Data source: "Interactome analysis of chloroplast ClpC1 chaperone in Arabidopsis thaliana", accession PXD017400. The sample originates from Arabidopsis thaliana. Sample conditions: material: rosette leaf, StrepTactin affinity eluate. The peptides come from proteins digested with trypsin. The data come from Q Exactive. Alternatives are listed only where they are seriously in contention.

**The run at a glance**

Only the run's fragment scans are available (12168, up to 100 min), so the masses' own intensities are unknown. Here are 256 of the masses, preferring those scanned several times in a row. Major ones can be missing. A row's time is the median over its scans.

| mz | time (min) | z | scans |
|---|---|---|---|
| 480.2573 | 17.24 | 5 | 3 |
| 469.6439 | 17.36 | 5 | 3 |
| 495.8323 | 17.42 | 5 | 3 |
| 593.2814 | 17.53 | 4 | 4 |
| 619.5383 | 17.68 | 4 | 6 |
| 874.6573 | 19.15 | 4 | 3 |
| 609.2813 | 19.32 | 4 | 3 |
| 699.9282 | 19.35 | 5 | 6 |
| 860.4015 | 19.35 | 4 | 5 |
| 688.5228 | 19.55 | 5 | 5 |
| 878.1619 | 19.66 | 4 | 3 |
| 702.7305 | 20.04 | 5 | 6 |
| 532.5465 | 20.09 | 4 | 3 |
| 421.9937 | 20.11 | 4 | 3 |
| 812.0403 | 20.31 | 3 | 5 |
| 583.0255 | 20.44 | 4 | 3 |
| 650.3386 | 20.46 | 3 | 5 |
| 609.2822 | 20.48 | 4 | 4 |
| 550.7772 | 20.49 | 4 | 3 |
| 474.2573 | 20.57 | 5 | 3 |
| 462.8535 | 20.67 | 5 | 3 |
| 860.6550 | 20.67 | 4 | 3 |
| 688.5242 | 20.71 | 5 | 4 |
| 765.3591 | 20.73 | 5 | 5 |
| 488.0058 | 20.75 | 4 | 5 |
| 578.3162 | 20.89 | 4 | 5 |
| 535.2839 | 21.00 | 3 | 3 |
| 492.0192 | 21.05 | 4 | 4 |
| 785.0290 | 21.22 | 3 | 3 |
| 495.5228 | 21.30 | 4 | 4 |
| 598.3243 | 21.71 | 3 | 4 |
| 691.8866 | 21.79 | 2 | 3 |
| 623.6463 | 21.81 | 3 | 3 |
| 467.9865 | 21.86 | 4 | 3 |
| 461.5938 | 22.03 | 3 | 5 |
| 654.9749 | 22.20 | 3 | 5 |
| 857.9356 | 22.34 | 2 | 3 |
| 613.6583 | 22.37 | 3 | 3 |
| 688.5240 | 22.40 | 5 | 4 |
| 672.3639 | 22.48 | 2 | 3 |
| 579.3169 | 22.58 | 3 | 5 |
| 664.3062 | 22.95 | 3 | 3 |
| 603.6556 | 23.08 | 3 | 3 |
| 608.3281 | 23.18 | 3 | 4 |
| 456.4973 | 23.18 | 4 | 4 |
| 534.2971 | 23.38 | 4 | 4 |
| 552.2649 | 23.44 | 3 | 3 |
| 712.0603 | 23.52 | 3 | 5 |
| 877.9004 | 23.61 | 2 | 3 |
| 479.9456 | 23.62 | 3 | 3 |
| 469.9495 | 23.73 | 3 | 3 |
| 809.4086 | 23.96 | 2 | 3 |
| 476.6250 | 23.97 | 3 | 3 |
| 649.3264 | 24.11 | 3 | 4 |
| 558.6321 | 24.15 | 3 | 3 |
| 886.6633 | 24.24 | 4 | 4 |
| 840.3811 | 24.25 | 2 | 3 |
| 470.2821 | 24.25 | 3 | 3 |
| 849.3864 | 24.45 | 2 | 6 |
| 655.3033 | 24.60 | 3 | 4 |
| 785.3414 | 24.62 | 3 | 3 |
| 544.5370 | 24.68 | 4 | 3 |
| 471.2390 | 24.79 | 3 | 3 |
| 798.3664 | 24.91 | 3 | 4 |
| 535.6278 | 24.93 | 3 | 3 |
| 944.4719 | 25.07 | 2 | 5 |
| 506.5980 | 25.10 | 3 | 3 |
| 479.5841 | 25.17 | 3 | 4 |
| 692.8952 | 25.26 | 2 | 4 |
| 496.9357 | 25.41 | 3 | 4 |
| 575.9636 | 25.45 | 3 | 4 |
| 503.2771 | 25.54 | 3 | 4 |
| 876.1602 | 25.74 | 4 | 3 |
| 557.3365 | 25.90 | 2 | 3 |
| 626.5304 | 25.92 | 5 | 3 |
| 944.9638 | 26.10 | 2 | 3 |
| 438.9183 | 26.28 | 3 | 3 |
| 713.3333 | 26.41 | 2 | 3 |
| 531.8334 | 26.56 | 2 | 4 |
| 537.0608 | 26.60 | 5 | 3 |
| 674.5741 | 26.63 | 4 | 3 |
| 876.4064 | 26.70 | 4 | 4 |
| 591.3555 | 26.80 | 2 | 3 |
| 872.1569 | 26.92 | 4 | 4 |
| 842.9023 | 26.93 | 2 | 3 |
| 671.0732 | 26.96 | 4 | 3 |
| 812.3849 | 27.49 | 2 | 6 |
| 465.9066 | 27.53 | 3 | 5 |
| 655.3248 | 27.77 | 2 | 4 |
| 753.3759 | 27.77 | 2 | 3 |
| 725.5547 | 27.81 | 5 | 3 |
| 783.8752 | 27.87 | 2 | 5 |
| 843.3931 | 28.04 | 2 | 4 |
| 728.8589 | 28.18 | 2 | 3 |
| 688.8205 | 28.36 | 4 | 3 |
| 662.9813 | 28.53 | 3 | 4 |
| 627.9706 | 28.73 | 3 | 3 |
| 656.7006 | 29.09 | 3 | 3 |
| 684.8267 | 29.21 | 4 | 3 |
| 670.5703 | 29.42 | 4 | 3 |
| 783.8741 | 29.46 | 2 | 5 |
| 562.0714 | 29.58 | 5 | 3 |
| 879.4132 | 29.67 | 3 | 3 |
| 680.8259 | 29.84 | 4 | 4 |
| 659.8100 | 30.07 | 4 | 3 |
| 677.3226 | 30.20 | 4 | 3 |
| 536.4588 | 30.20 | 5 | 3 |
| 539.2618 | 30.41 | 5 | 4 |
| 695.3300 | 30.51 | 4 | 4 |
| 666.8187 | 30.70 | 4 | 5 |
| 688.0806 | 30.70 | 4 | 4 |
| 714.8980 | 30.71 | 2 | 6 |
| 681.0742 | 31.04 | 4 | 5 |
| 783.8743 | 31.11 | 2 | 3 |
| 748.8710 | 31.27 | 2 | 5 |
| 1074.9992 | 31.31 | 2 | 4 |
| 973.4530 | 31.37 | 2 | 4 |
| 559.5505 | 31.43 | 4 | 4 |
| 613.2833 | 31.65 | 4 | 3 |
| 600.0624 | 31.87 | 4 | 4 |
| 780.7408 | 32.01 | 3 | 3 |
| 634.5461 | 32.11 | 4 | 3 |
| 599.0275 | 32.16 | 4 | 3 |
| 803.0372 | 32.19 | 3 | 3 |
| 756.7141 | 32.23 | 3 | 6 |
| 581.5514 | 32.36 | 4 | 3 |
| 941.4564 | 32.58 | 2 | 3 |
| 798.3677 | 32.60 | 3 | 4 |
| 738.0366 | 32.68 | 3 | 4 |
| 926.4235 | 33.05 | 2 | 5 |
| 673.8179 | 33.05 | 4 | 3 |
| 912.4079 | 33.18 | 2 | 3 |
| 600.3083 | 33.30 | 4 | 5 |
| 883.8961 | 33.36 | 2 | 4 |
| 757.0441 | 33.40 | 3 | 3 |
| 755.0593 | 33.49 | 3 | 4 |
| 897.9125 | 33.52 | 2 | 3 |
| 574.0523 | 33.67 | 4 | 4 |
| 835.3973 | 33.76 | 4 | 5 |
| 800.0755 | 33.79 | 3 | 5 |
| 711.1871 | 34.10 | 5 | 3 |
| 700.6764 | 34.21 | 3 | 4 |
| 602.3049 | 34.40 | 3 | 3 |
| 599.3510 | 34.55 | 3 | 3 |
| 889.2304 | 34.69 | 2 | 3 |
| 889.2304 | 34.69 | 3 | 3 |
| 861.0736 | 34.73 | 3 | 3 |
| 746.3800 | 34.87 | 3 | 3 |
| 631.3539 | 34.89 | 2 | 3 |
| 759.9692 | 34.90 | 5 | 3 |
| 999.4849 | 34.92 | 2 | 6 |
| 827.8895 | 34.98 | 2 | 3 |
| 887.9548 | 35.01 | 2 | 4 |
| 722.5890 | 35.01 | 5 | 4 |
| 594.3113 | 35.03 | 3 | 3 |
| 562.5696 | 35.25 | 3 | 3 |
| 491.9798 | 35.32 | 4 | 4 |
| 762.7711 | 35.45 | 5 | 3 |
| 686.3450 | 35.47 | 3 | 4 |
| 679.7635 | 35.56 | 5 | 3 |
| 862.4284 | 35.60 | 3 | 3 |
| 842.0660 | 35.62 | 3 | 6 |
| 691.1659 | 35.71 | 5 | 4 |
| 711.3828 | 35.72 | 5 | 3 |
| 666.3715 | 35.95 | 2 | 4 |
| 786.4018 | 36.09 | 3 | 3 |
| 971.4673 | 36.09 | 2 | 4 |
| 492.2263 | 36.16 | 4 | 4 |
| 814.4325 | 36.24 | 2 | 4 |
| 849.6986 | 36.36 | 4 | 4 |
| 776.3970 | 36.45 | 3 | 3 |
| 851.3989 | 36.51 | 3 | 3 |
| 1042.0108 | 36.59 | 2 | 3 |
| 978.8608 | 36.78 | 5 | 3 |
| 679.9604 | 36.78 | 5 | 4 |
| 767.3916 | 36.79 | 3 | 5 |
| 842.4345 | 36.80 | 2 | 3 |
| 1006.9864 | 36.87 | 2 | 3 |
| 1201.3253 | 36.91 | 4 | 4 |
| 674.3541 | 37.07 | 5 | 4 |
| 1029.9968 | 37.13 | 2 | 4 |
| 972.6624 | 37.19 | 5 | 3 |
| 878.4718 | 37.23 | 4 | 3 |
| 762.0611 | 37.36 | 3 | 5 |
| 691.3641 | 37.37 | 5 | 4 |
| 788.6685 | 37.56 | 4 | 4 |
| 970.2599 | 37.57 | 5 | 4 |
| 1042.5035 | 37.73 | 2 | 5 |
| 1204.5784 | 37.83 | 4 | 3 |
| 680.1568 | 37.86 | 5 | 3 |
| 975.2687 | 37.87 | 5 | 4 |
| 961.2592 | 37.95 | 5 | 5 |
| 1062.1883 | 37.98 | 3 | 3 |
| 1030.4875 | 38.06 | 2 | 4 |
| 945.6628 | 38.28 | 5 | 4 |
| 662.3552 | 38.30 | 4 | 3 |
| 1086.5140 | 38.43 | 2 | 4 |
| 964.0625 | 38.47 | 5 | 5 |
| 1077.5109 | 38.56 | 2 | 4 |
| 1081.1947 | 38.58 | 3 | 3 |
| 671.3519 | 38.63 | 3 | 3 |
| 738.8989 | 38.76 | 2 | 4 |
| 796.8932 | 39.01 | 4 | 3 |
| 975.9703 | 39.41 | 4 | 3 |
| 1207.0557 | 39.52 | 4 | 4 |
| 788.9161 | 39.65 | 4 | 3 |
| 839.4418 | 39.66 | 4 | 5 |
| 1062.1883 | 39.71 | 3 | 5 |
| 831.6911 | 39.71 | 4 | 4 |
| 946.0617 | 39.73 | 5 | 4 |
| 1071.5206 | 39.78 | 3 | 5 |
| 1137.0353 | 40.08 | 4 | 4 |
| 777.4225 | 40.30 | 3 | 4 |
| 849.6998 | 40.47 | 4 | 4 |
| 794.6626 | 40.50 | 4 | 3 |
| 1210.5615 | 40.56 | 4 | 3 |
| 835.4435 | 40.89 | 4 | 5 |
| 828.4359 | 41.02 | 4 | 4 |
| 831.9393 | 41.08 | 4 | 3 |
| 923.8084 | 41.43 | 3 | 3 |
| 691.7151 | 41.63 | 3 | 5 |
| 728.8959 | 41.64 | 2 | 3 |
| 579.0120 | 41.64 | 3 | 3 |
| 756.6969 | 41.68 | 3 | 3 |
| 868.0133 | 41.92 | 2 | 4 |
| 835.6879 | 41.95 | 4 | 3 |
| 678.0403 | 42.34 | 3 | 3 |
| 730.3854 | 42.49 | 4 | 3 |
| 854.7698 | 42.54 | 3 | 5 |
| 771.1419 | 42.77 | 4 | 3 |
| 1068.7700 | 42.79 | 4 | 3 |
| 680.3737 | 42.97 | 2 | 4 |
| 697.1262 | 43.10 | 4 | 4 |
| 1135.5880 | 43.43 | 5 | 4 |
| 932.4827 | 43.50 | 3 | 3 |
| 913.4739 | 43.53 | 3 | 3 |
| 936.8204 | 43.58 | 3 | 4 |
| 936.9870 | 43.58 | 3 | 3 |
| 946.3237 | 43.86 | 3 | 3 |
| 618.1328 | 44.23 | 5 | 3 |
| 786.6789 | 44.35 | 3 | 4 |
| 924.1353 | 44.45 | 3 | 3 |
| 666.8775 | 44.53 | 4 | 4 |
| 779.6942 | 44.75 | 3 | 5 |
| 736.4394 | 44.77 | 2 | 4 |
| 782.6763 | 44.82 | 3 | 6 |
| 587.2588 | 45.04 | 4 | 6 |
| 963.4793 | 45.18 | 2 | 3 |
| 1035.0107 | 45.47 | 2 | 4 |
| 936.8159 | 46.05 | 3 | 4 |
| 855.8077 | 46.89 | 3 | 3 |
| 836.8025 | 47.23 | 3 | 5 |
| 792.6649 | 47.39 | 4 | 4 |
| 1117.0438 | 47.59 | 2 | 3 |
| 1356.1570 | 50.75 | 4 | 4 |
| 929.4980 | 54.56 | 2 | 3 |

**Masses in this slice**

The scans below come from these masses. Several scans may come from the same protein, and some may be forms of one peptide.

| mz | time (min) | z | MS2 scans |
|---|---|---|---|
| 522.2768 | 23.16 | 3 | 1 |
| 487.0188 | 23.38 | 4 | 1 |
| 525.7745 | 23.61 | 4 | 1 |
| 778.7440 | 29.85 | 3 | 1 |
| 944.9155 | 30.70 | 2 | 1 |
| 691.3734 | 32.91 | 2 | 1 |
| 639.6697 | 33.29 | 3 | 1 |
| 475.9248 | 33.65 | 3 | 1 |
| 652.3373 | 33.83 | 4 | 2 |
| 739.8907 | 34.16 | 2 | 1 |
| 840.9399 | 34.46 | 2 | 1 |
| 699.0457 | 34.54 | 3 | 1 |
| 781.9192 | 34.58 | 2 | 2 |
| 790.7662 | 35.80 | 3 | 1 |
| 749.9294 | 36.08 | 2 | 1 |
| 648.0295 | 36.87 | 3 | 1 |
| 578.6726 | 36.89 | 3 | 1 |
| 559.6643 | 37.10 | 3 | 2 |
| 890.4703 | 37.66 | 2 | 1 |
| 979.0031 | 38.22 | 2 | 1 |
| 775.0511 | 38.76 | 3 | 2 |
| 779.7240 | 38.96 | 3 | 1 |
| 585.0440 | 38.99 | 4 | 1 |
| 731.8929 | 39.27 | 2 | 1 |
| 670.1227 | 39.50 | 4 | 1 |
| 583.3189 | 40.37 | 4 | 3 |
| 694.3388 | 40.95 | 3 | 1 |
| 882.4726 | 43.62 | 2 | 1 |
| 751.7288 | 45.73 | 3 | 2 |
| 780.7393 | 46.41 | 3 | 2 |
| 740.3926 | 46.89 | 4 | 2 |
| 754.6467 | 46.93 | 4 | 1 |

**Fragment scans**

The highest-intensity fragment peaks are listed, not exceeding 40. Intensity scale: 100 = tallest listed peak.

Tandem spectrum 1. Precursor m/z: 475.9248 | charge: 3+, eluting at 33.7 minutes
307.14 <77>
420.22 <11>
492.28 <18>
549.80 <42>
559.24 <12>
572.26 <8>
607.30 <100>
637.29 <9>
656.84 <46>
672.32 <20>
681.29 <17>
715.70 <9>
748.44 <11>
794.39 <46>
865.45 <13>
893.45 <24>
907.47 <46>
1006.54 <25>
Proposed peptide: LVDDRFFLIC[Carbamidomethyl]K 0.99
Source protein: a variant or close relative of hypothetical protein (At1g75460, A0A178W5M9)
Ions assigned:
| m/z | ion |
|---|---|
| 307.14 | y2 |
| 420.22 | y3 |
| 492.28 | y7 2+ |
| 549.80 | y8 2+ |
| 607.30 | y9 2+ |
| 656.84 | y10 2+ |
| 893.45 | b7 |
| 1006.54 | b8 |

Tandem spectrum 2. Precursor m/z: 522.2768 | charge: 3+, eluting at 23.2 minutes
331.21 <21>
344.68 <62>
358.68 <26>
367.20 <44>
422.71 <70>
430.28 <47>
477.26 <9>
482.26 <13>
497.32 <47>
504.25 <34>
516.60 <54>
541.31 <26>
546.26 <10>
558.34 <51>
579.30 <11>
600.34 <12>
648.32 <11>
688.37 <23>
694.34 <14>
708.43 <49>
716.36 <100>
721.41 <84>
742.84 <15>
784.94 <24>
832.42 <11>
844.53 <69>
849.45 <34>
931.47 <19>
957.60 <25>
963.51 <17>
Proposed peptide: GAFRFHQYQVVGR 0.99
Source protein: Urease accessory protein G (AT9943_LOCUS8474, A0A7G2EHD2)
Ions assigned:
| m/z | ion |
|---|---|
| 331.21 | y3 |
| 358.68 | b6 2+ |
| 422.71 | b7 2+ |
| 430.28 | y4 |
| 504.25 | b8 2+ |
| 516.60 | precursor-NH3 3+ |
| 541.31 | y5-NH3 |
| 558.34 | y5 |
| 579.30 | b5 |
| 688.37 | a6 |
| 716.36 | b6 |
| 721.41 | y6 |
| 832.42 | y7-NH3 |
| 849.45 | y7 |

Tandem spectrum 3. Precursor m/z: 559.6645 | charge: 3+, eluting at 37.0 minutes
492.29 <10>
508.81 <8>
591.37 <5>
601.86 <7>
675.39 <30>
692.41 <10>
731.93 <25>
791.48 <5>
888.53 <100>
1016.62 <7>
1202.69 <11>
Proposed peptide: TLLFGEKPVTVFGIR 0.99
Source protein: Glyceraldehyde-3-phosphate dehydrogenase GAPC2, cytosolic (GAPC2, Q9FX54) (or a close relative)
Ions assigned:
| m/z | ion |
|---|---|
| 492.29 | y4 |
| 508.81 | y9 2+ |
| 591.37 | y5 |
| 601.86 | y11 2+ |
| 675.39 | y12 2+ |
| 692.41 | y6 |
| 731.93 | y13 2+ |
| 791.48 | y7 |
| 888.53 | y8 |
| 1016.62 | y9 |
| 1202.69 | y11 |

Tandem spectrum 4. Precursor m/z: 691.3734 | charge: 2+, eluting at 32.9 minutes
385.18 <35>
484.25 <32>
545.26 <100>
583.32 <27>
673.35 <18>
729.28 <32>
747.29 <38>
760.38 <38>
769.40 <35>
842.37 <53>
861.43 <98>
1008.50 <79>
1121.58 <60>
Proposed peptide: LFLFTSKPEATQ 0.99
Source protein: Expressed protein (PDE331, Q9ZU48)
Ions assigned:
| m/z | ion |
|---|---|
| 545.26 | y5 |
| 673.35 | y6 |
| 760.38 | y7 |
| 861.43 | y8 |
| 1008.50 | y9 |
| 1121.58 | y10 |

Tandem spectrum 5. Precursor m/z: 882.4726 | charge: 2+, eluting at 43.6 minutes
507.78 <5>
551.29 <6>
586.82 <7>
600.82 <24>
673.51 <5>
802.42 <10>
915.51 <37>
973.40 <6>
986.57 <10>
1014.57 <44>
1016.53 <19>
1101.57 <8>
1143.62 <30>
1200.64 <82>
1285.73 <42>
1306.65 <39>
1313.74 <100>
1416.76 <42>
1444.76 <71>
Proposed peptide: VINDRFGIVEGLMTTV 0.90
Source protein: Glyceraldehyde-3-phosphate dehydrogenase GAPC2, cytosolic (GAPC2, Q9FX54) (or a close relative)
Ions assigned:
| m/z | ion |
|---|---|
| 600.82 | b11 2+ |
| 802.42 | b7 |
| 915.51 | b8 |
| 986.57 | a9 |
| 1014.57 | b9 |
| 1143.62 | b10 |
| 1200.64 | b11 |
| 1285.73 | a12 |
| 1313.74 | b12 |
| 1444.76 | b13 |

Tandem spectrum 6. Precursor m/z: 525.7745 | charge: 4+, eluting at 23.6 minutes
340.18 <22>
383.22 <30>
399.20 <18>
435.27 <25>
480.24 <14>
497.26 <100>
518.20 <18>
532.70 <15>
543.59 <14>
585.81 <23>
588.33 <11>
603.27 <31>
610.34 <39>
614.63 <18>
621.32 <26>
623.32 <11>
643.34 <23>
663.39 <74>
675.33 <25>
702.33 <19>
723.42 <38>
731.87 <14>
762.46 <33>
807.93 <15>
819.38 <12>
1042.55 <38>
Proposed peptide: LKEDSEIDKDGFLINHAR 0.99
Source protein: UPF0548 protein At2g17695 (At2g17695, Q8GXB1)
Ions assigned:
| m/z | ion |
|---|---|
| 383.22 | y3 |
| 399.20 | b7-H2O 2+ |
| 480.24 | y4-NH3 |
| 497.26 | y4 |
| 585.81 | y10 2+ |
| 610.34 | y5 |
| 643.34 | y11 2+ |
| 702.33 | b6 |
| 723.42 | y6 |
| 807.93 | y14 2+ |
| 1042.55 | y9 |

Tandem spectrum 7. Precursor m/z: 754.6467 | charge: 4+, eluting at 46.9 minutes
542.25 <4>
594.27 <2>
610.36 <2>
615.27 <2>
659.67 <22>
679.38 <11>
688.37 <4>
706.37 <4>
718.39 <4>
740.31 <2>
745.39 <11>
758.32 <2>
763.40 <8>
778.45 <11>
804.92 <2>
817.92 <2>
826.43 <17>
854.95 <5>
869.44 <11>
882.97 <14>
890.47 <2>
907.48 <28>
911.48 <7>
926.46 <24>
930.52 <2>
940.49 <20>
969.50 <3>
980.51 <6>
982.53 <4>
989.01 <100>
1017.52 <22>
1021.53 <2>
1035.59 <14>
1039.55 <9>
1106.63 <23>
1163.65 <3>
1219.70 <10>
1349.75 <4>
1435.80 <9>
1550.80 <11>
Proposed peptide: K[Carbamidomethyl]FETLSYLPDLTDSELAKEVDYLIR 0.30; alternatively [Carbamidomethyl]-KFETLSYLPDLTDSELAKEVDYLIR 0.30; alternatively KFE[Carbamidomethyl]TLSYLPDLTDSELAKEVDYLIR 0.15; alternatively something unlisted 0.25
Source protein: Ribulose bisphosphate carboxylase small subunit 1A, chloroplastic (RBCS-1A, P10795), if the peptide is right
Ions assigned, taking the likeliest candidate:
| m/z | ion |
|---|---|
| 542.25 | int(PDLTD) |
| 610.36 | y10 2+ |
| 659.67 | y17 3+ |
| 679.38 | y5 |
| 718.39 | y12 2+ |
| 745.39 | b6-H2O |
| 763.40 | b6 |
| 778.45 | y6 |
| 817.92 | y14-NH3 2+ |
| 826.43 | y14 2+ |
| 882.97 | y15 2+ |
| 890.47 | y7-NH3 |
| 907.48 | y7 |
| 926.46 | b7 |
| 940.49 | y16 2+ |
| 980.51 | y17-NH3 2+ |
| 989.01 | y17 2+ |
| 1021.53 | b8-H2O |
| 1035.59 | y8 |
| 1039.55 | b8 |
| 1106.63 | y9 |
| 1219.70 | y10 |
| 1435.80 | y12 |
| 1550.80 | y13 |

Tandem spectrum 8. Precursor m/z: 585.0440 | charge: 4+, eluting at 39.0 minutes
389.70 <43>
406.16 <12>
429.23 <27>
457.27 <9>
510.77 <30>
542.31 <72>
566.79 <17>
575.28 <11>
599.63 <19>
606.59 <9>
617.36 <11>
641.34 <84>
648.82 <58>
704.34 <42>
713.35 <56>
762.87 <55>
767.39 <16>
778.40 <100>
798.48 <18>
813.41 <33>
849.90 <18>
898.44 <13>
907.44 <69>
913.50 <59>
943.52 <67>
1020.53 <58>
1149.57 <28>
Proposed peptide: NKWIPC[Propionamide]VEFELEHGFVYR 0.90
Source protein: Ribulose bisphosphate carboxylase small subunit 1A, chloroplastic (RBCS-1A, P10795) (or a close relative)
Ions assigned:
| m/z | ion |
|---|---|
| 389.70 | y6 2+ |
| 406.16 | int(EFE) |
| 429.23 | b3 |
| 510.77 | y8 2+ |
| 542.31 | b4 |
| 575.28 | y9 2+ |
| 641.34 | y5 |
| 648.82 | y10 2+ |
| 704.34 | y11-H2O 2+ |
| 713.35 | y11 2+ |
| 762.87 | y12 2+ |
| 778.40 | y6 |
| 813.41 | b6 |
| 849.90 | y13 2+ |
| 898.44 | y14 2+ |
| 907.44 | y7 |
| 1020.53 | y8 |
| 1149.57 | y9 |

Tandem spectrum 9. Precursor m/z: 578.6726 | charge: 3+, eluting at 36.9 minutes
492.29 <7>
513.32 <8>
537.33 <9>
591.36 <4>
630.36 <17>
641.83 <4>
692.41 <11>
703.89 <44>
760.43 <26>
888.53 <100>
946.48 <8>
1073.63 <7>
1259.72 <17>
Relative to scan 3, this peptide measures about 57.02 Da heavier. The peaks in common include scan 3's y4, y5, y6 and y8. Moved by the same mass, divided by the ion's charge: that scan's y9 to 1073.63, y9 2+ to 537.33, y11 to 1259.72, y11 2+ to 630.36, y12 2+ to 703.89.
Proposed peptide: TLLFGEK[Carbamidomethyl]PVTVFGIR 0.80; alternatively TLLFGE[Carbamidomethyl]KPVTVFGIR 0.10
Source protein: Glyceraldehyde-3-phosphate dehydrogenase GAPC2, cytosolic (GAPC2, Q9FX54) (or a close relative)
Ions assigned, taking the likeliest candidate:
| m/z | ion |
|---|---|
| 492.29 | y4 |
| 537.33 | y9 2+ |
| 591.36 | y5 |
| 630.36 | y11 2+ |
| 692.41 | y6 |
| 703.89 | y12 2+ |
| 760.43 | y13 2+ |
| 888.53 | y8 |
| 1073.63 | y9 |
| 1259.72 | y11 |

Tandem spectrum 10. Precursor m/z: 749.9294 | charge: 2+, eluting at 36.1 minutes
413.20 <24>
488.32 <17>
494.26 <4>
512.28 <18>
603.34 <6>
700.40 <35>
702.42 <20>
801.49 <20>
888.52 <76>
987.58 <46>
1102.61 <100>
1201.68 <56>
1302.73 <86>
Proposed peptide: VPTVDVSVVDLTVR 0.99
Source protein: Glyceraldehyde-3-phosphate dehydrogenase GAPC2, cytosolic (GAPC2, Q9FX54) (or a close relative)
Ions assigned:
| m/z | ion |
|---|---|
| 488.32 | y4 |
| 494.26 | b5-H2O |
| 603.34 | y5 |
| 700.40 | y13 2+ |
| 702.42 | y6 |
| 801.49 | y7 |
| 888.52 | y8 |
| 987.58 | y9 |
| 1102.61 | y10 |
| 1201.68 | y11 |
| 1302.73 | y12 |

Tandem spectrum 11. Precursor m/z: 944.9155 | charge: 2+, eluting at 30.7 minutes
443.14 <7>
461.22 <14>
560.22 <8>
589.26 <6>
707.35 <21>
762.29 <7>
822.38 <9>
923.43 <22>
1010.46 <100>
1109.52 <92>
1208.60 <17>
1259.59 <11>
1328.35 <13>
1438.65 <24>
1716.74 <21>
Proposed peptide: GYTEDDVVSTDFVGDNR 0.90
Source protein: Glyceraldehyde-3-phosphate dehydrogenase GAPC2, cytosolic (GAPC2, Q9FX54) (or a close relative)
Ions assigned:
| m/z | ion |
|---|---|
| 707.35 | y6 |
| 762.29 | b7-H2O |
| 822.38 | y7 |
| 923.43 | y8 |
| 1010.46 | y9 |
| 1109.52 | y10 |
| 1208.60 | y11 |
| 1438.65 | y13 |

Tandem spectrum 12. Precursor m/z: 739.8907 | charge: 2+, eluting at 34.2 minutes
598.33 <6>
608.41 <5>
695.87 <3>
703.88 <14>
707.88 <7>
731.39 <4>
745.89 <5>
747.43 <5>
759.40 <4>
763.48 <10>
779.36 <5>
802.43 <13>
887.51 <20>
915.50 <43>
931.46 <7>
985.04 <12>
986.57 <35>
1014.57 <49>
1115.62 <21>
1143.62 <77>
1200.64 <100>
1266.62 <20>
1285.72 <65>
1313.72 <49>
Relative to scan 5, the neutral mass is about 285.16 Da lighter. Shared peaks include scan 5's b7, b8, b9, b10, b11 and b12.
Proposed peptide: VINDRFGIVEGLM[Oxidation] 0.99
Source protein: Glyceraldehyde-3-phosphate dehydrogenase GAPC2, cytosolic (GAPC2, Q9FX54) (or a close relative)
Ions assigned:
| m/z | ion |
|---|---|
| 598.33 | b5 |
| 802.43 | b7 |
| 887.51 | a8 |
| 915.50 | b8 |
| 1014.57 | b9 |
| 1115.62 | a10 |
| 1143.62 | b10 |
| 1200.64 | b11 |
| 1266.62 | y11 |
| 1285.72 | a12 |
| 1313.72 | b12 |

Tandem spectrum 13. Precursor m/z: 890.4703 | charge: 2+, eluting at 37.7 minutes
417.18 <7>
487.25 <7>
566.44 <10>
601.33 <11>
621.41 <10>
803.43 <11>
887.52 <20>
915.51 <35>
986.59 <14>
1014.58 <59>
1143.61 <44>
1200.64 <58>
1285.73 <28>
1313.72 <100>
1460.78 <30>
Compared with scan 5, the neutral mass is about 16.00 Da heavier. The peaks in common include that scan's b8, b9, b10, b11 and b12. Moved by the same mass: that scan's b13 to 1460.78.
Proposed peptide: VINDRFGIVEGLM[Oxidation]TTV 0.90
Source protein: Glyceraldehyde-3-phosphate dehydrogenase GAPC2, cytosolic (GAPC2, Q9FX54) (or a close relative)
Ions assigned:
| m/z | ion |
|---|---|
| 887.52 | a8 |
| 915.51 | b8 |
| 1014.58 | b9 |
| 1143.61 | b10 |
| 1200.64 | b11 |
| 1285.73 | a12 |
| 1313.72 | b12 |
| 1460.78 | b13 |

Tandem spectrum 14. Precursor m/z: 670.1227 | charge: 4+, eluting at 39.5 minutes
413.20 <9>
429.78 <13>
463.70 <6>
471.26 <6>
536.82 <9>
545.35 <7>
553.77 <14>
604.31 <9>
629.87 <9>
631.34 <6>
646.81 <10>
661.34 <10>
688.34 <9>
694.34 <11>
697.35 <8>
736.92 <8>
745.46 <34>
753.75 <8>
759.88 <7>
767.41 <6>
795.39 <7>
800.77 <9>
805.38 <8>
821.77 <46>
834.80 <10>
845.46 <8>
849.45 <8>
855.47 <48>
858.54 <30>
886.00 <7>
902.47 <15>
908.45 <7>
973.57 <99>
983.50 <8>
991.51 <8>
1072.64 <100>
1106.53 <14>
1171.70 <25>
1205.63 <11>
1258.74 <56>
Proposed peptide: LTGM[Oxidation]SFRVPTVDVSVVDLTVRLEK 0.90
Source protein: Glyceraldehyde-3-phosphate dehydrogenase GAPC2, cytosolic (GAPC2, Q9FX54) (or a close relative)
Ions assigned:
| m/z | ion |
|---|---|
| 413.20 | int(PTVD) |
| 429.78 | y7 2+ |
| 536.82 | y9 2+ |
| 629.87 | y11 2+ |
| 736.92 | y13 2+ |
| 745.46 | y6 |
| 753.75 | y20 3+ |
| 821.77 | y22 3+ |
| 855.47 | y23 3+ |
| 858.54 | y7 |
| 908.45 | b8 |
| 973.57 | y8 |
| 1072.64 | y9 |
| 1171.70 | y10 |
| 1205.63 | b11 |
| 1258.74 | y11 |

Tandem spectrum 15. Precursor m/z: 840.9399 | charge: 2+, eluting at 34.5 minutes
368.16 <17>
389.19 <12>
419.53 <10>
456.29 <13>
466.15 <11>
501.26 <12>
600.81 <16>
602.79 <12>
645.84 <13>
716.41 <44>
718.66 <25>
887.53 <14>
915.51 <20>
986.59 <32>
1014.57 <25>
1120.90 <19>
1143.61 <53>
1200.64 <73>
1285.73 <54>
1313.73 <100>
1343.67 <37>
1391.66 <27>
Against scan 13, this peptide measures about 99.06 Da lighter. Recurring here: scan 13's b8, b9, b10, b11 and b12.
Proposed peptide: VINDRFGIVEGLM[Oxidation]TT 0.85; alternatively something unlisted 0.15
Source protein: Glyceraldehyde-3-phosphate dehydrogenase GAPC2, cytosolic (GAPC2, Q9FX54) (or a close relative)
Ions assigned:
| m/z | ion |
|---|---|
| 915.51 | b8 |
| 1014.57 | b9 |
| 1143.61 | b10 |
| 1200.64 | b11 |
| 1285.73 | a12 |
| 1313.73 | b12 |

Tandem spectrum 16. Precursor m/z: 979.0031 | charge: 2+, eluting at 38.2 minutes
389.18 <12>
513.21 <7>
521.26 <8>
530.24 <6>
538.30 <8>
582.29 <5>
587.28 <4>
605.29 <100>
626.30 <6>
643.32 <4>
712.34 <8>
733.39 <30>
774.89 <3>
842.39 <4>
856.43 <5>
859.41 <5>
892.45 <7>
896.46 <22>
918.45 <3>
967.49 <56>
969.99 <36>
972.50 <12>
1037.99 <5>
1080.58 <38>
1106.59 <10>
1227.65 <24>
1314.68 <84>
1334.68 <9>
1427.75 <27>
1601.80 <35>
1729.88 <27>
Proposed peptide: QVQC[Propionamide]ISFIAYKPPSFTG 0.90
Source protein: Ribulose bisphosphate carboxylase small subunit 1A, chloroplastic (RBCS-1A, P10795)
Ions assigned:
| m/z | ion |
|---|---|
| 513.21 | b4-NH3 |
| 530.24 | b4 |
| 587.28 | y6-H2O |
| 605.29 | y6 |
| 626.30 | b5-NH3 |
| 643.32 | b5 |
| 712.34 | b6-H2O |
| 733.39 | y7 |
| 856.43 | y15-H2O 2+ |
| 859.41 | b7-H2O |
| 896.46 | y8 |
| 967.49 | y9 |
| 969.99 | precursor-H2O 2+ |
| 972.50 | b8-H2O |
| 1080.58 | y10 |
| 1227.65 | y11 |
| 1314.68 | y12 |
| 1334.68 | b11-H2O |
| 1427.75 | y13 |
| 1601.80 | y14 |
| 1729.88 | y15 |

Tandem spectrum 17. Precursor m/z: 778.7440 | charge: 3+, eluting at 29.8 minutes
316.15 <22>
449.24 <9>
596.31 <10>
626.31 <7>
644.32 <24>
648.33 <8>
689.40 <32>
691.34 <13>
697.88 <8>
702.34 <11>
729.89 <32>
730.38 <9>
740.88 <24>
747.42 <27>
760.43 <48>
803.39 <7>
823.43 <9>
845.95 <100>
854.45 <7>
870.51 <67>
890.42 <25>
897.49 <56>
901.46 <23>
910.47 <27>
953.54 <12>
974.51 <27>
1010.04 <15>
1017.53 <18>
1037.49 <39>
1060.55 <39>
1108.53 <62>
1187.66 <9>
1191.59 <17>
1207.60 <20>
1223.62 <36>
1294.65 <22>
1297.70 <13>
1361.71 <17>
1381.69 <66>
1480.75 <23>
Proposed peptide: SDIAKEPIVSAYYHASIVSQR 0.99
Source protein: Serine acetyltransferase 3, mitochondrial (SAT3, Q39218)
Ions assigned:
| m/z | ion |
|---|---|
| 316.15 | b3 |
| 626.31 | b6-H2O |
| 644.32 | b6 |
| 689.40 | y6 |
| 691.34 | y12 2+ |
| 740.88 | y13 2+ |
| 760.43 | y7 |
| 823.43 | b15 2+ |
| 845.95 | y15 2+ |
| 854.45 | b8 |
| 897.49 | y8 |
| 901.46 | y16-H2O 2+ |
| 910.47 | y16 2+ |
| 953.54 | b9 |
| 974.51 | y17 2+ |
| 1010.04 | y18 2+ |
| 1060.55 | y9 |
| 1223.62 | y10 |
| 1294.65 | y11 |
| 1381.69 | y12 |
| 1480.75 | y13 |

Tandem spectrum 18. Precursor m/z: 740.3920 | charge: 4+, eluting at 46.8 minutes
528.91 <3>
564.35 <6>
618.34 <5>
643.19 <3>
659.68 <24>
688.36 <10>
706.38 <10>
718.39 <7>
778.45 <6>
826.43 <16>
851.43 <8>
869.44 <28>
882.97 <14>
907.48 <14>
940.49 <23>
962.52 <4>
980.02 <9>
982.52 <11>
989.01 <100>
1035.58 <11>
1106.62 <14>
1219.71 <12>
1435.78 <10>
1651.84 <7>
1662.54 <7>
Proposed peptide: KFETLSYLPDLTDSELAKEVDYLIR 0.99
Source protein: Ribulose bisphosphate carboxylase small subunit 1A, chloroplastic (RBCS-1A, P10795)
Ions assigned:
| m/z | ion |
|---|---|
| 564.35 | y4 |
| 659.68 | y17 3+ |
| 688.36 | b6-H2O |
| 706.38 | b6 |
| 718.39 | y12 2+ |
| 778.45 | y6 |
| 826.43 | y14 2+ |
| 851.43 | b7-H2O |
| 869.44 | b7 |
| 882.97 | y15 2+ |
| 907.48 | y7 |
| 940.49 | y16 2+ |
| 980.02 | y17-H2O 2+ |
| 982.52 | b8 |
| 989.01 | y17 2+ |
| 1035.58 | y8 |
| 1106.62 | y9 |
| 1219.71 | y10 |
| 1435.78 | y12 |
| 1651.84 | y14 |

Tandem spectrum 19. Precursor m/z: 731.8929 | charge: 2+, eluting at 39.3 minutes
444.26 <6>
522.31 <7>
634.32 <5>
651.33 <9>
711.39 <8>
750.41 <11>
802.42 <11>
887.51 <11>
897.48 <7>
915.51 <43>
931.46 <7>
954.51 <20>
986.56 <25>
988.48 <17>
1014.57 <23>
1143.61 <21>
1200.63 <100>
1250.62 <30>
Against scan 12, the neutral mass is about 16.00 Da lighter. The peaks in common include scan 12's b7, b8, b9, b10 and b11. Shifted by that mass: that scan's y11 to 1250.62.
Proposed peptide: VINDRFGIVEGLM 0.99
Source protein: Glyceraldehyde-3-phosphate dehydrogenase GAPC2, cytosolic (GAPC2, Q9FX54) (or a close relative)
Ions assigned:
| m/z | ion |
|---|---|
| 802.42 | b7 |
| 887.51 | a8 |
| 897.48 | b8-H2O |
| 915.51 | b8 |
| 1014.57 | b9 |
| 1143.61 | b10 |
| 1200.63 | b11 |
| 1250.62 | y11 |

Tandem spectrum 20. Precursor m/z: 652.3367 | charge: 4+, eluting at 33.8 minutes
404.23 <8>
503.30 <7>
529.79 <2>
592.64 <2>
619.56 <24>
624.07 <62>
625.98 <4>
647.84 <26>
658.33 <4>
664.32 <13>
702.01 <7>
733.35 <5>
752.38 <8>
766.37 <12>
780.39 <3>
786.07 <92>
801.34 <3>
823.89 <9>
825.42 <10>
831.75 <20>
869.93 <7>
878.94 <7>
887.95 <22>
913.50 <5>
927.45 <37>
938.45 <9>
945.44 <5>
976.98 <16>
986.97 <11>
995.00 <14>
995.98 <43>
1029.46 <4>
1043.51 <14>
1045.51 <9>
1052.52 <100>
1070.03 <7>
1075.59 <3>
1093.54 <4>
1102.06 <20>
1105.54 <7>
Proposed peptide: LHTRPLLEDLDRDAEVDDVWAK 0.90
Source protein: Serine acetyltransferase 3, mitochondrial (SAT3, Q39218)
Ions assigned:
| m/z | ion |
|---|---|
| 404.23 | y3 |
| 503.30 | y4 |
| 529.79 | b9-NH3 2+ |
| 624.07 | y21 4+ |
| 647.84 | precursor-H2O 4+ |
| 702.01 | b18 3+ |
| 733.35 | y6 |
| 752.38 | y19 3+ |
| 766.37 | y13 2+ |
| 786.07 | y20 3+ |
| 823.89 | y14 2+ |
| 831.75 | y21 3+ |
| 878.94 | b15-H2O 2+ |
| 887.95 | b15 2+ |
| 995.00 | b17 2+ |
| 1043.51 | b18-H2O 2+ |
| 1052.52 | b18 2+ |
| 1075.59 | b9 |
| 1093.54 | b19-NH3 2+ |
| 1102.06 | b19 2+ |

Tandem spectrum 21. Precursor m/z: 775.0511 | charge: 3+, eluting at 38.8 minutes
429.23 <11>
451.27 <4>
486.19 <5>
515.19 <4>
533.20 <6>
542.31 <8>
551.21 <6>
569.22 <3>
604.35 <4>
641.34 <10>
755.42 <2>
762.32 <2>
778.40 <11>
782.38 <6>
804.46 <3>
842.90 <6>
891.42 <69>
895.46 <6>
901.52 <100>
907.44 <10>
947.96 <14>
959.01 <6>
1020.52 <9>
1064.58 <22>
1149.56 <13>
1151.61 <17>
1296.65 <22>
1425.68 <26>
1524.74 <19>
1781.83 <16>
Relative to scan 8, this peptide measures about 14.02 Da lighter. Recurring here: scan 8's b3, b4, y5, y6, y7, y8 and y9. Moved by the same mass, divided by the ion's charge: that scan's y13 2+ to 842.90, y14 2+ to 891.42.
Proposed peptide: NKWIPC[Carbamidomethyl]VEFELEHGFVYR 0.99
Source protein: Ribulose bisphosphate carboxylase small subunit 1A, chloroplastic (RBCS-1A, P10795) (or a close relative)
Ions assigned:
| m/z | ion |
|---|---|
| 429.23 | b3 |
| 542.31 | b4 |
| 641.34 | y5 |
| 778.40 | y6 |
| 842.90 | y13 2+ |
| 891.42 | y14 2+ |
| 907.44 | y7 |
| 947.96 | y15 2+ |
| 1020.52 | y8 |
| 1149.56 | y9 |
| 1425.68 | y11 |
| 1524.74 | y12 |
| 1781.83 | y14 |

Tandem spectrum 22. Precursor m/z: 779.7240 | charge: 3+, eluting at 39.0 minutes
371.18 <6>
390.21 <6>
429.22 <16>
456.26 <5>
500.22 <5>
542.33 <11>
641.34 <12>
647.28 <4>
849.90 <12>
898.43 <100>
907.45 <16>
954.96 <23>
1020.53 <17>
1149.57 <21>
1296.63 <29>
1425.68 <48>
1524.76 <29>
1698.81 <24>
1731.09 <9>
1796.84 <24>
The same neutral mass as scan 8, at another charge and at about the same time. The peaks in common include scan 8's b3, y5, y7, y8, y9, y13 2+ and y14 2+.
Proposed peptide: NKWIPC[Propionamide]VEFELEHGFVYR 0.90
Source protein: Ribulose bisphosphate carboxylase small subunit 1A, chloroplastic (RBCS-1A, P10795) (or a close relative)
Ions assigned:
| m/z | ion |
|---|---|
| 371.18 | int(PC[Propionamide]V) |
| 390.21 | int(FEL) |
| 429.22 | b3 |
| 500.22 | int(PC[Propionamide]VE) |
| 641.34 | y5 |
| 849.90 | y13 2+ |
| 898.43 | y14 2+ |
| 907.45 | y7 |
| 954.96 | y15 2+ |
| 1020.53 | y8 |
| 1149.57 | y9 |
| 1296.63 | y10 |
| 1425.68 | y11 |
| 1524.76 | y12 |
| 1698.81 | y13 |

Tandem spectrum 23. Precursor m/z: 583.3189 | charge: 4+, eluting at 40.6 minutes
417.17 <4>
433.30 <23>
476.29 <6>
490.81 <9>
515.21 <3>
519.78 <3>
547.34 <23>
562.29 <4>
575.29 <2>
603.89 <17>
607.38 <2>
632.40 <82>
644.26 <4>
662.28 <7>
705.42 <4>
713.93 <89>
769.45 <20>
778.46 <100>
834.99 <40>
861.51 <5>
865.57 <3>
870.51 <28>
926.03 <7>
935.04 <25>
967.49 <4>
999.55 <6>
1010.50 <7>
Proposed peptide: FNAEEAIEYGLIDKIVRPPR 0.99
Source protein: ATP-dependent Clp protease proteolytic subunit-related protein 2, chloroplastic (CLPR2, Q9XJ36)
Ions assigned:
| m/z | ion |
|---|---|
| 433.30 | y7 2+ |
| 476.29 | y12 3+ |
| 490.81 | y8 2+ |
| 547.34 | y9 2+ |
| 603.89 | y10 2+ |
| 607.38 | y5-NH3 |
| 632.40 | y11 2+ |
| 644.26 | b6-H2O |
| 662.28 | b6 |
| 705.42 | y12-NH3 2+ |
| 713.93 | y12 2+ |
| 769.45 | y13-H2O 2+ |
| 778.46 | y13 2+ |
| 834.99 | y14 2+ |
| 861.51 | y15-H2O 2+ |
| 865.57 | y7 |
| 870.51 | y15 2+ |
| 926.03 | y16-H2O 2+ |
| 935.04 | y16 2+ |
| 999.55 | y17 2+ |

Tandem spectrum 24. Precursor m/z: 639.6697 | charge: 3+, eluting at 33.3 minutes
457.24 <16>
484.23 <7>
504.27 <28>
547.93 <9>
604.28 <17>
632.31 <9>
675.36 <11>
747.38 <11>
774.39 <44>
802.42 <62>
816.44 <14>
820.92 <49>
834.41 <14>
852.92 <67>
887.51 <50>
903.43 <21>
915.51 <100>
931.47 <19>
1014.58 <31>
Compared with scan 12, this peptide measures about 438.22 Da heavier. Shared peaks include scan 12's b7, b8 and b9.
Proposed peptide: VINDRFGIVEGLM[Oxidation]TTVH 0.90
Source protein: Glyceraldehyde-3-phosphate dehydrogenase GAPC2, cytosolic (GAPC2, Q9FX54) (or a close relative)
Ions assigned:
| m/z | ion |
|---|---|
| 457.24 | y4 |
| 604.28 | y5 |
| 774.39 | y7 |
| 802.42 | b7 |
| 820.92 | y15-CH4SO 2+ |
| 852.92 | y15 2+ |
| 887.51 | a8 |
| 903.43 | y8 |
| 915.51 | b8 |
| 1014.58 | b9 |

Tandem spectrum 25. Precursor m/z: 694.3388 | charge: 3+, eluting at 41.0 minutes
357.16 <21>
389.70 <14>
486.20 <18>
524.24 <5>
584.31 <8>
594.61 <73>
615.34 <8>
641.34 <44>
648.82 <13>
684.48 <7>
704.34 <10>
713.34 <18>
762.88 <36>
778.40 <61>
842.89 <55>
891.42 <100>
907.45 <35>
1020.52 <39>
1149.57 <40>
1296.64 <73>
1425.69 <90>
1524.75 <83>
Compared with scan 21, this peptide measures about 242.14 Da lighter. Recurring here: scan 21's y6, y7, y8, y9, y11, y12, y13 2+ and y14 2+.
Proposed peptide: WIPC[Carbamidomethyl]VEFELEHGFVYR 0.99
Source protein: Ribulose bisphosphate carboxylase small subunit 1A, chloroplastic (RBCS-1A, P10795) (or a close relative)
Ions assigned:
| m/z | ion |
|---|---|
| 357.16 | int(PC[Carbamidomethyl]V) |
| 389.70 | y6 2+ |
| 486.20 | int(PC[Carbamidomethyl]VE) |
| 584.31 | y4 |
| 641.34 | y5 |
| 648.82 | y10 2+ |
| 704.34 | y11-H2O 2+ |
| 713.34 | y11 2+ |
| 762.88 | y12 2+ |
| 778.40 | y6 |
| 842.89 | y13 2+ |
| 891.42 | y14 2+ |
| 907.45 | y7 |
| 1020.52 | y8 |
| 1149.57 | y9 |
| 1296.64 | y10 |
| 1425.69 | y11 |
| 1524.75 | y12 |

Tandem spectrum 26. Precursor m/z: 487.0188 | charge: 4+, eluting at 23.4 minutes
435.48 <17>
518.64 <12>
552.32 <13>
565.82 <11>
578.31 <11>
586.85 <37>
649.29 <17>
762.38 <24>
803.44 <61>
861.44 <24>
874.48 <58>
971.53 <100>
Proposed peptide: LVGDKYANLPASEIRGNK 0.90
Source protein: Fatty-acid-binding protein 1 (FAP1, Q9M1X2)
Ions assigned:
| m/z | ion |
|---|---|
| 578.31 | y16 3+ |
| 803.44 | y7 |
| 861.44 | b8 |
| 874.48 | y8 |
| 971.53 | y9 |

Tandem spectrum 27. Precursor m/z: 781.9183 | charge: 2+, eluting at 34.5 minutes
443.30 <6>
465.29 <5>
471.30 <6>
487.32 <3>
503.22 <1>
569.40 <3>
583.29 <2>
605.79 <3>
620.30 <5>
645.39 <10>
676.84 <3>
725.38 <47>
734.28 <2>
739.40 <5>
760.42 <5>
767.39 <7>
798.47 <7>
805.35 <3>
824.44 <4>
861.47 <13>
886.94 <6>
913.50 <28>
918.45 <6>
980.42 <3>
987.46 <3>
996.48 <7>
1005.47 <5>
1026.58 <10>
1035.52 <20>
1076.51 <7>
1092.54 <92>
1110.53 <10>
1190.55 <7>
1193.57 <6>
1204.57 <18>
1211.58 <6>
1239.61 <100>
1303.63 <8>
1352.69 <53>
Proposed peptide: LPLFGC[Propionamide]TDSAQVLK 0.90
Source protein: Ribulose bisphosphate carboxylase small subunit 1A, chloroplastic (RBCS-1A, P10795) (or a close relative)
Ions assigned:
| m/z | ion |
|---|---|
| 443.30 | a4 |
| 471.30 | b4 |
| 487.32 | y4 |
| 620.30 | y11 2+ |
| 645.39 | y6 |
| 676.84 | y12 2+ |
| 725.38 | y13 2+ |
| 760.42 | y7 |
| 861.47 | y8 |
| 918.45 | b8 |
| 987.46 | b9-H2O |
| 1005.47 | b9 |
| 1035.52 | y9 |
| 1076.51 | b10 |
| 1092.54 | y10 |
| 1204.57 | b11 |
| 1239.61 | y11 |
| 1303.63 | b12 |
| 1352.69 | y12 |

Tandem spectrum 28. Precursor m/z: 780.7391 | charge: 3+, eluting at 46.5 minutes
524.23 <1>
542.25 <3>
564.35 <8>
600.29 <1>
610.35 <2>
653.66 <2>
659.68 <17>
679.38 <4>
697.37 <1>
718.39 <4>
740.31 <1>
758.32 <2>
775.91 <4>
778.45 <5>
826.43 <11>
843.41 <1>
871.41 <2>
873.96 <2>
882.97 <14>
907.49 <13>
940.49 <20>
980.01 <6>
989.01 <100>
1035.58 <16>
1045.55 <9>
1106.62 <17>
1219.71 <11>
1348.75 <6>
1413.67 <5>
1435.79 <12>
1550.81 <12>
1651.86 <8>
Compared with scan 18, the neutral mass is about 618.34 Da lighter. Recurring here: that scan's y12, y12 2+, y14, y14 2+, y15 2+, y16 2+, y17 2+ and y17 3+.
Proposed peptide: SYLPDLTDSELAKEVDYLIR 0.99
Source protein: Ribulose bisphosphate carboxylase small subunit 1A, chloroplastic (RBCS-1A, P10795)
Ions assigned:
| m/z | ion |
|---|---|
| 564.35 | y4 |
| 659.68 | y17 3+ |
| 679.38 | y5 |
| 697.37 | y18 3+ |
| 718.39 | y12 2+ |
| 775.91 | y13 2+ |
| 778.45 | y6 |
| 826.43 | y14 2+ |
| 873.96 | y15-H2O 2+ |
| 882.97 | y15 2+ |
| 907.49 | y7 |
| 940.49 | y16 2+ |
| 980.01 | y17-H2O 2+ |
| 989.01 | y17 2+ |
| 1035.58 | y8 |
| 1045.55 | y18 2+ |
| 1106.62 | y9 |
| 1219.71 | y10 |
| 1348.75 | y11 |
| 1435.79 | y12 |
| 1550.81 | y13 |
| 1651.86 | y14 |

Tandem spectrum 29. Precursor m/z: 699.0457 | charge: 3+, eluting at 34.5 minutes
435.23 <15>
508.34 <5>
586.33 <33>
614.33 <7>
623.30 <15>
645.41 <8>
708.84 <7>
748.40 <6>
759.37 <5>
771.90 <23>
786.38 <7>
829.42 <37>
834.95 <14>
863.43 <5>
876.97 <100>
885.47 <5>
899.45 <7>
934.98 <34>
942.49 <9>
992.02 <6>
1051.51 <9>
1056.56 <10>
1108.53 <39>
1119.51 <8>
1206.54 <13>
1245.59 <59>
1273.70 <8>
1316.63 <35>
Proposed peptide: AASIPILLAHGTSDDVVPYR 0.90
Source protein: Alpha/beta-Hydrolases superfamily protein (At3g15650, F4J010)
Ions assigned:
| m/z | ion |
|---|---|
| 435.23 | y3 |
| 623.30 | y11 2+ |
| 645.41 | int(PILLAH) |
| 748.40 | y6 |
| 771.90 | y14 2+ |
| 863.43 | y7 |
| 876.97 | y16 2+ |
| 1051.51 | y9 |
| 1108.53 | y10 |
| 1245.59 | y11 |
| 1316.63 | y12 |

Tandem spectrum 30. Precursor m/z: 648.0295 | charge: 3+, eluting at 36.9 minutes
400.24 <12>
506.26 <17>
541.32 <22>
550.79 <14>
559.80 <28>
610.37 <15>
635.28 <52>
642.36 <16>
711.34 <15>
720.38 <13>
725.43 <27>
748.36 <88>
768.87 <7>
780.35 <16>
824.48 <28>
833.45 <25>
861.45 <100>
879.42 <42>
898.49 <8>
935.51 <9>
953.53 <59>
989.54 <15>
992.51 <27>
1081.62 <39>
Proposed peptide: unidentified

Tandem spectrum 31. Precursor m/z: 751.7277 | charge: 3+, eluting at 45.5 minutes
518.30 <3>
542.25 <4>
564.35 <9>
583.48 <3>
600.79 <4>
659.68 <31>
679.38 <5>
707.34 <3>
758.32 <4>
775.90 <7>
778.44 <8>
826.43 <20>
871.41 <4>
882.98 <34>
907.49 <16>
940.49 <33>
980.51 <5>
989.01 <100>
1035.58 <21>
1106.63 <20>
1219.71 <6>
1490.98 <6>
Relative to scan 28, the neutral mass is about 87.03 Da lighter. Recurring here: that scan's y9, y10, y13 2+, y14 2+, y15 2+, y16 2+, y17 2+ and y17 3+.
Proposed peptide: YLPDLTDSELAKEVDYLIR 0.99
Source protein: Ribulose bisphosphate carboxylase small subunit 1A, chloroplastic (RBCS-1A, P10795)
Ions assigned:
| m/z | ion |
|---|---|
| 518.30 | y8 2+ |
| 542.25 | int(PDLTD) |
| 564.35 | y4 |
| 659.68 | y17 3+ |
| 679.38 | y5 |
| 775.90 | y13 2+ |
| 778.44 | y6 |
| 826.43 | y14 2+ |
| 882.98 | y15 2+ |
| 907.49 | y7 |
| 940.49 | y16 2+ |
| 980.51 | y17-NH3 2+ |
| 989.01 | y17 2+ |
| 1035.58 | y8 |
| 1106.63 | y9 |
| 1219.71 | y10 |

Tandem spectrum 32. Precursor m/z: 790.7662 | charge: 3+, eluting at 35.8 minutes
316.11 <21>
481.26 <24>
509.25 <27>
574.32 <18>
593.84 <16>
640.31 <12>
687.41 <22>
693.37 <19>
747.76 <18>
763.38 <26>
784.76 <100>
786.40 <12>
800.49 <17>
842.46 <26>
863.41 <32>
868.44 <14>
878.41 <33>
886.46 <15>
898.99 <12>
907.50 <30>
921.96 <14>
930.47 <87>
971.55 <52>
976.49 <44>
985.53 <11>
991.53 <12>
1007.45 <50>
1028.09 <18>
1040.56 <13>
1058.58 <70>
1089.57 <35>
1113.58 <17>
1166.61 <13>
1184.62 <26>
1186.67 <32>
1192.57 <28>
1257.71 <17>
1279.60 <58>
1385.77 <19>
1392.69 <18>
Proposed peptide: EGEIKETVVGAAKEEIIANLEK 0.99
Source protein: Thioredoxin H3 (TRX3, Q42403)
Ions assigned:
| m/z | ion |
|---|---|
| 316.11 | b3 |
| 574.32 | y5 |
| 593.84 | y10 2+ |
| 687.41 | y6 |
| 747.76 | y21 3+ |
| 784.76 | precursor-H2O 3+ |
| 800.49 | y7 |
| 868.44 | b8-H2O |
| 886.46 | b8 |
| 898.99 | b17 2+ |
| 907.50 | y17 2+ |
| 971.55 | y18 2+ |
| 985.53 | b9 |
| 991.53 | b19 2+ |
| 1028.09 | y19 2+ |
| 1040.56 | y9-H2O |
| 1058.58 | y9 |
| 1113.58 | b11 |
| 1166.61 | b12-H2O |
| 1184.62 | b12 |
| 1186.67 | y10 |
| 1257.71 | y11 |
| 1385.77 | y13 |

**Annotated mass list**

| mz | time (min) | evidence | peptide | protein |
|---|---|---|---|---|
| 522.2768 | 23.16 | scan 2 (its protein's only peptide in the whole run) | GAFRFHQYQVVGR | Urease accessory protein G (A0A7G2EHD2) (rests on one peptide) |
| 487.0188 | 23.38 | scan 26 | LVGDKYANLPASEIRGNK | FAP1 |
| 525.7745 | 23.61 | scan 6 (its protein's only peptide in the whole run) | LKEDSEIDKDGFLINHAR | At2g17695 (rests on one peptide) |
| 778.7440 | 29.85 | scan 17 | SDIAKEPIVSAYYHASIVSQR | SAT3 |
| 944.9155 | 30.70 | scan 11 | GYTEDDVVSTDFVGDNR | GAPC2 (or a close relative) |
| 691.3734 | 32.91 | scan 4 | LFLFTSKPEATQ | PDE331 |
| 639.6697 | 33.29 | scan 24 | VINDRFGIVEGLM[Oxidation]TTVH | GAPC2 (or a close relative) |
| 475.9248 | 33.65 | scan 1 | LVDDRFFLIC[Carbamidomethyl]K | a variant or close relative of hypothetical protein (A0A178W5M9) |
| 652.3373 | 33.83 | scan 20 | LHTRPLLEDLDRDAEVDDVWAK | SAT3 |
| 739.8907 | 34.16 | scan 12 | VINDRFGIVEGLM[Oxidation] | GAPC2 (or a close relative) |
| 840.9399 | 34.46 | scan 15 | VINDRFGIVEGLM[Oxidation]TT | GAPC2 (or a close relative) |
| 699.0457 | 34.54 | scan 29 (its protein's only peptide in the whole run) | AASIPILLAHGTSDDVVPYR | Alpha/beta-Hydrolases superfamily protein (F4J010) (rests on one peptide) |
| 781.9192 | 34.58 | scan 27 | LPLFGC[Propionamide]TDSAQVLK | RBCS-1A (or a close relative) |
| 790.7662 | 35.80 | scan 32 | EGEIKETVVGAAKEEIIANLEK | TRX3 |
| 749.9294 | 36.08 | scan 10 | VPTVDVSVVDLTVR | GAPC2 (or a close relative) |
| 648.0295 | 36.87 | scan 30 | unassigned | - |
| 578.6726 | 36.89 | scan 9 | TLLFGEK[Carbamidomethyl]PVTVFGIR (site uncertain) | GAPC2 (or a close relative) |
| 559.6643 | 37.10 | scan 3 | TLLFGEKPVTVFGIR | GAPC2 (or a close relative) |
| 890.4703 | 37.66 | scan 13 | VINDRFGIVEGLM[Oxidation]TTV | GAPC2 (or a close relative) |
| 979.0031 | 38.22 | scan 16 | QVQC[Propionamide]ISFIAYKPPSFTG | RBCS-1A |
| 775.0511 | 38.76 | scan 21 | NKWIPC[Carbamidomethyl]VEFELEHGFVYR | RBCS-1A (or a close relative) |
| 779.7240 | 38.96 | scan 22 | NKWIPC[Propionamide]VEFELEHGFVYR | RBCS-1A (or a close relative) |
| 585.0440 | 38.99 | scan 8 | NKWIPC[Propionamide]VEFELEHGFVYR | RBCS-1A (or a close relative) |
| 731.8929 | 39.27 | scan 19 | VINDRFGIVEGLM | GAPC2 (or a close relative) |
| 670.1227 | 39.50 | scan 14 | LTGM[Oxidation]SFRVPTVDVSVVDLTVRLEK | GAPC2 (or a close relative) |
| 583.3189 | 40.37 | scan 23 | FNAEEAIEYGLIDKIVRPPR | CLPR2 |
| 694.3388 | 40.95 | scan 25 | WIPC[Carbamidomethyl]VEFELEHGFVYR | RBCS-1A (or a close relative) |
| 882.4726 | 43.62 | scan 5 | VINDRFGIVEGLMTTV | GAPC2 (or a close relative) |
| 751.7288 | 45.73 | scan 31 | YLPDLTDSELAKEVDYLIR | RBCS-1A |
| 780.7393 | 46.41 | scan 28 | SYLPDLTDSELAKEVDYLIR | RBCS-1A |
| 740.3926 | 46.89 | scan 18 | KFETLSYLPDLTDSELAKEVDYLIR | RBCS-1A |
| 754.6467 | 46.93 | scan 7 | K[Carbamidomethyl]FETLSYLPDLTDSELAKEVDYLIR (only a guess) | RBCS-1A, if the peptide is right |

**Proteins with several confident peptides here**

- Scans 3, 5, 9, 10, 11, 12, 13, 14, 15, 19 and 24: 8 peptides of Glyceraldehyde-3-phosphate dehydrogenase GAPC2, cytosolic (GAPC2, Q9FX54). These scans cover residues 70-84, 167-183, 232-255 and 279-295 of its 338 residues. Each could also come from a close relative.
- Scans 8, 16, 18, 21, 22, 25, 27, 28 and 31: 7 peptides of Ribulose bisphosphate carboxylase small subunit 1A, chloroplastic (RBCS-1A, P10795). These scans cover residues 66-108, 127-140 and 164-180 of its 180 residues. 3 of the peptides could also come from a close relative. Scan 7 may belong here too.
- Scans 17 and 20: 2 peptides of Serine acetyltransferase 3, mitochondrial (SAT3, Q39218). These scans cover residues 107-128 and 135-155 of its 391 residues.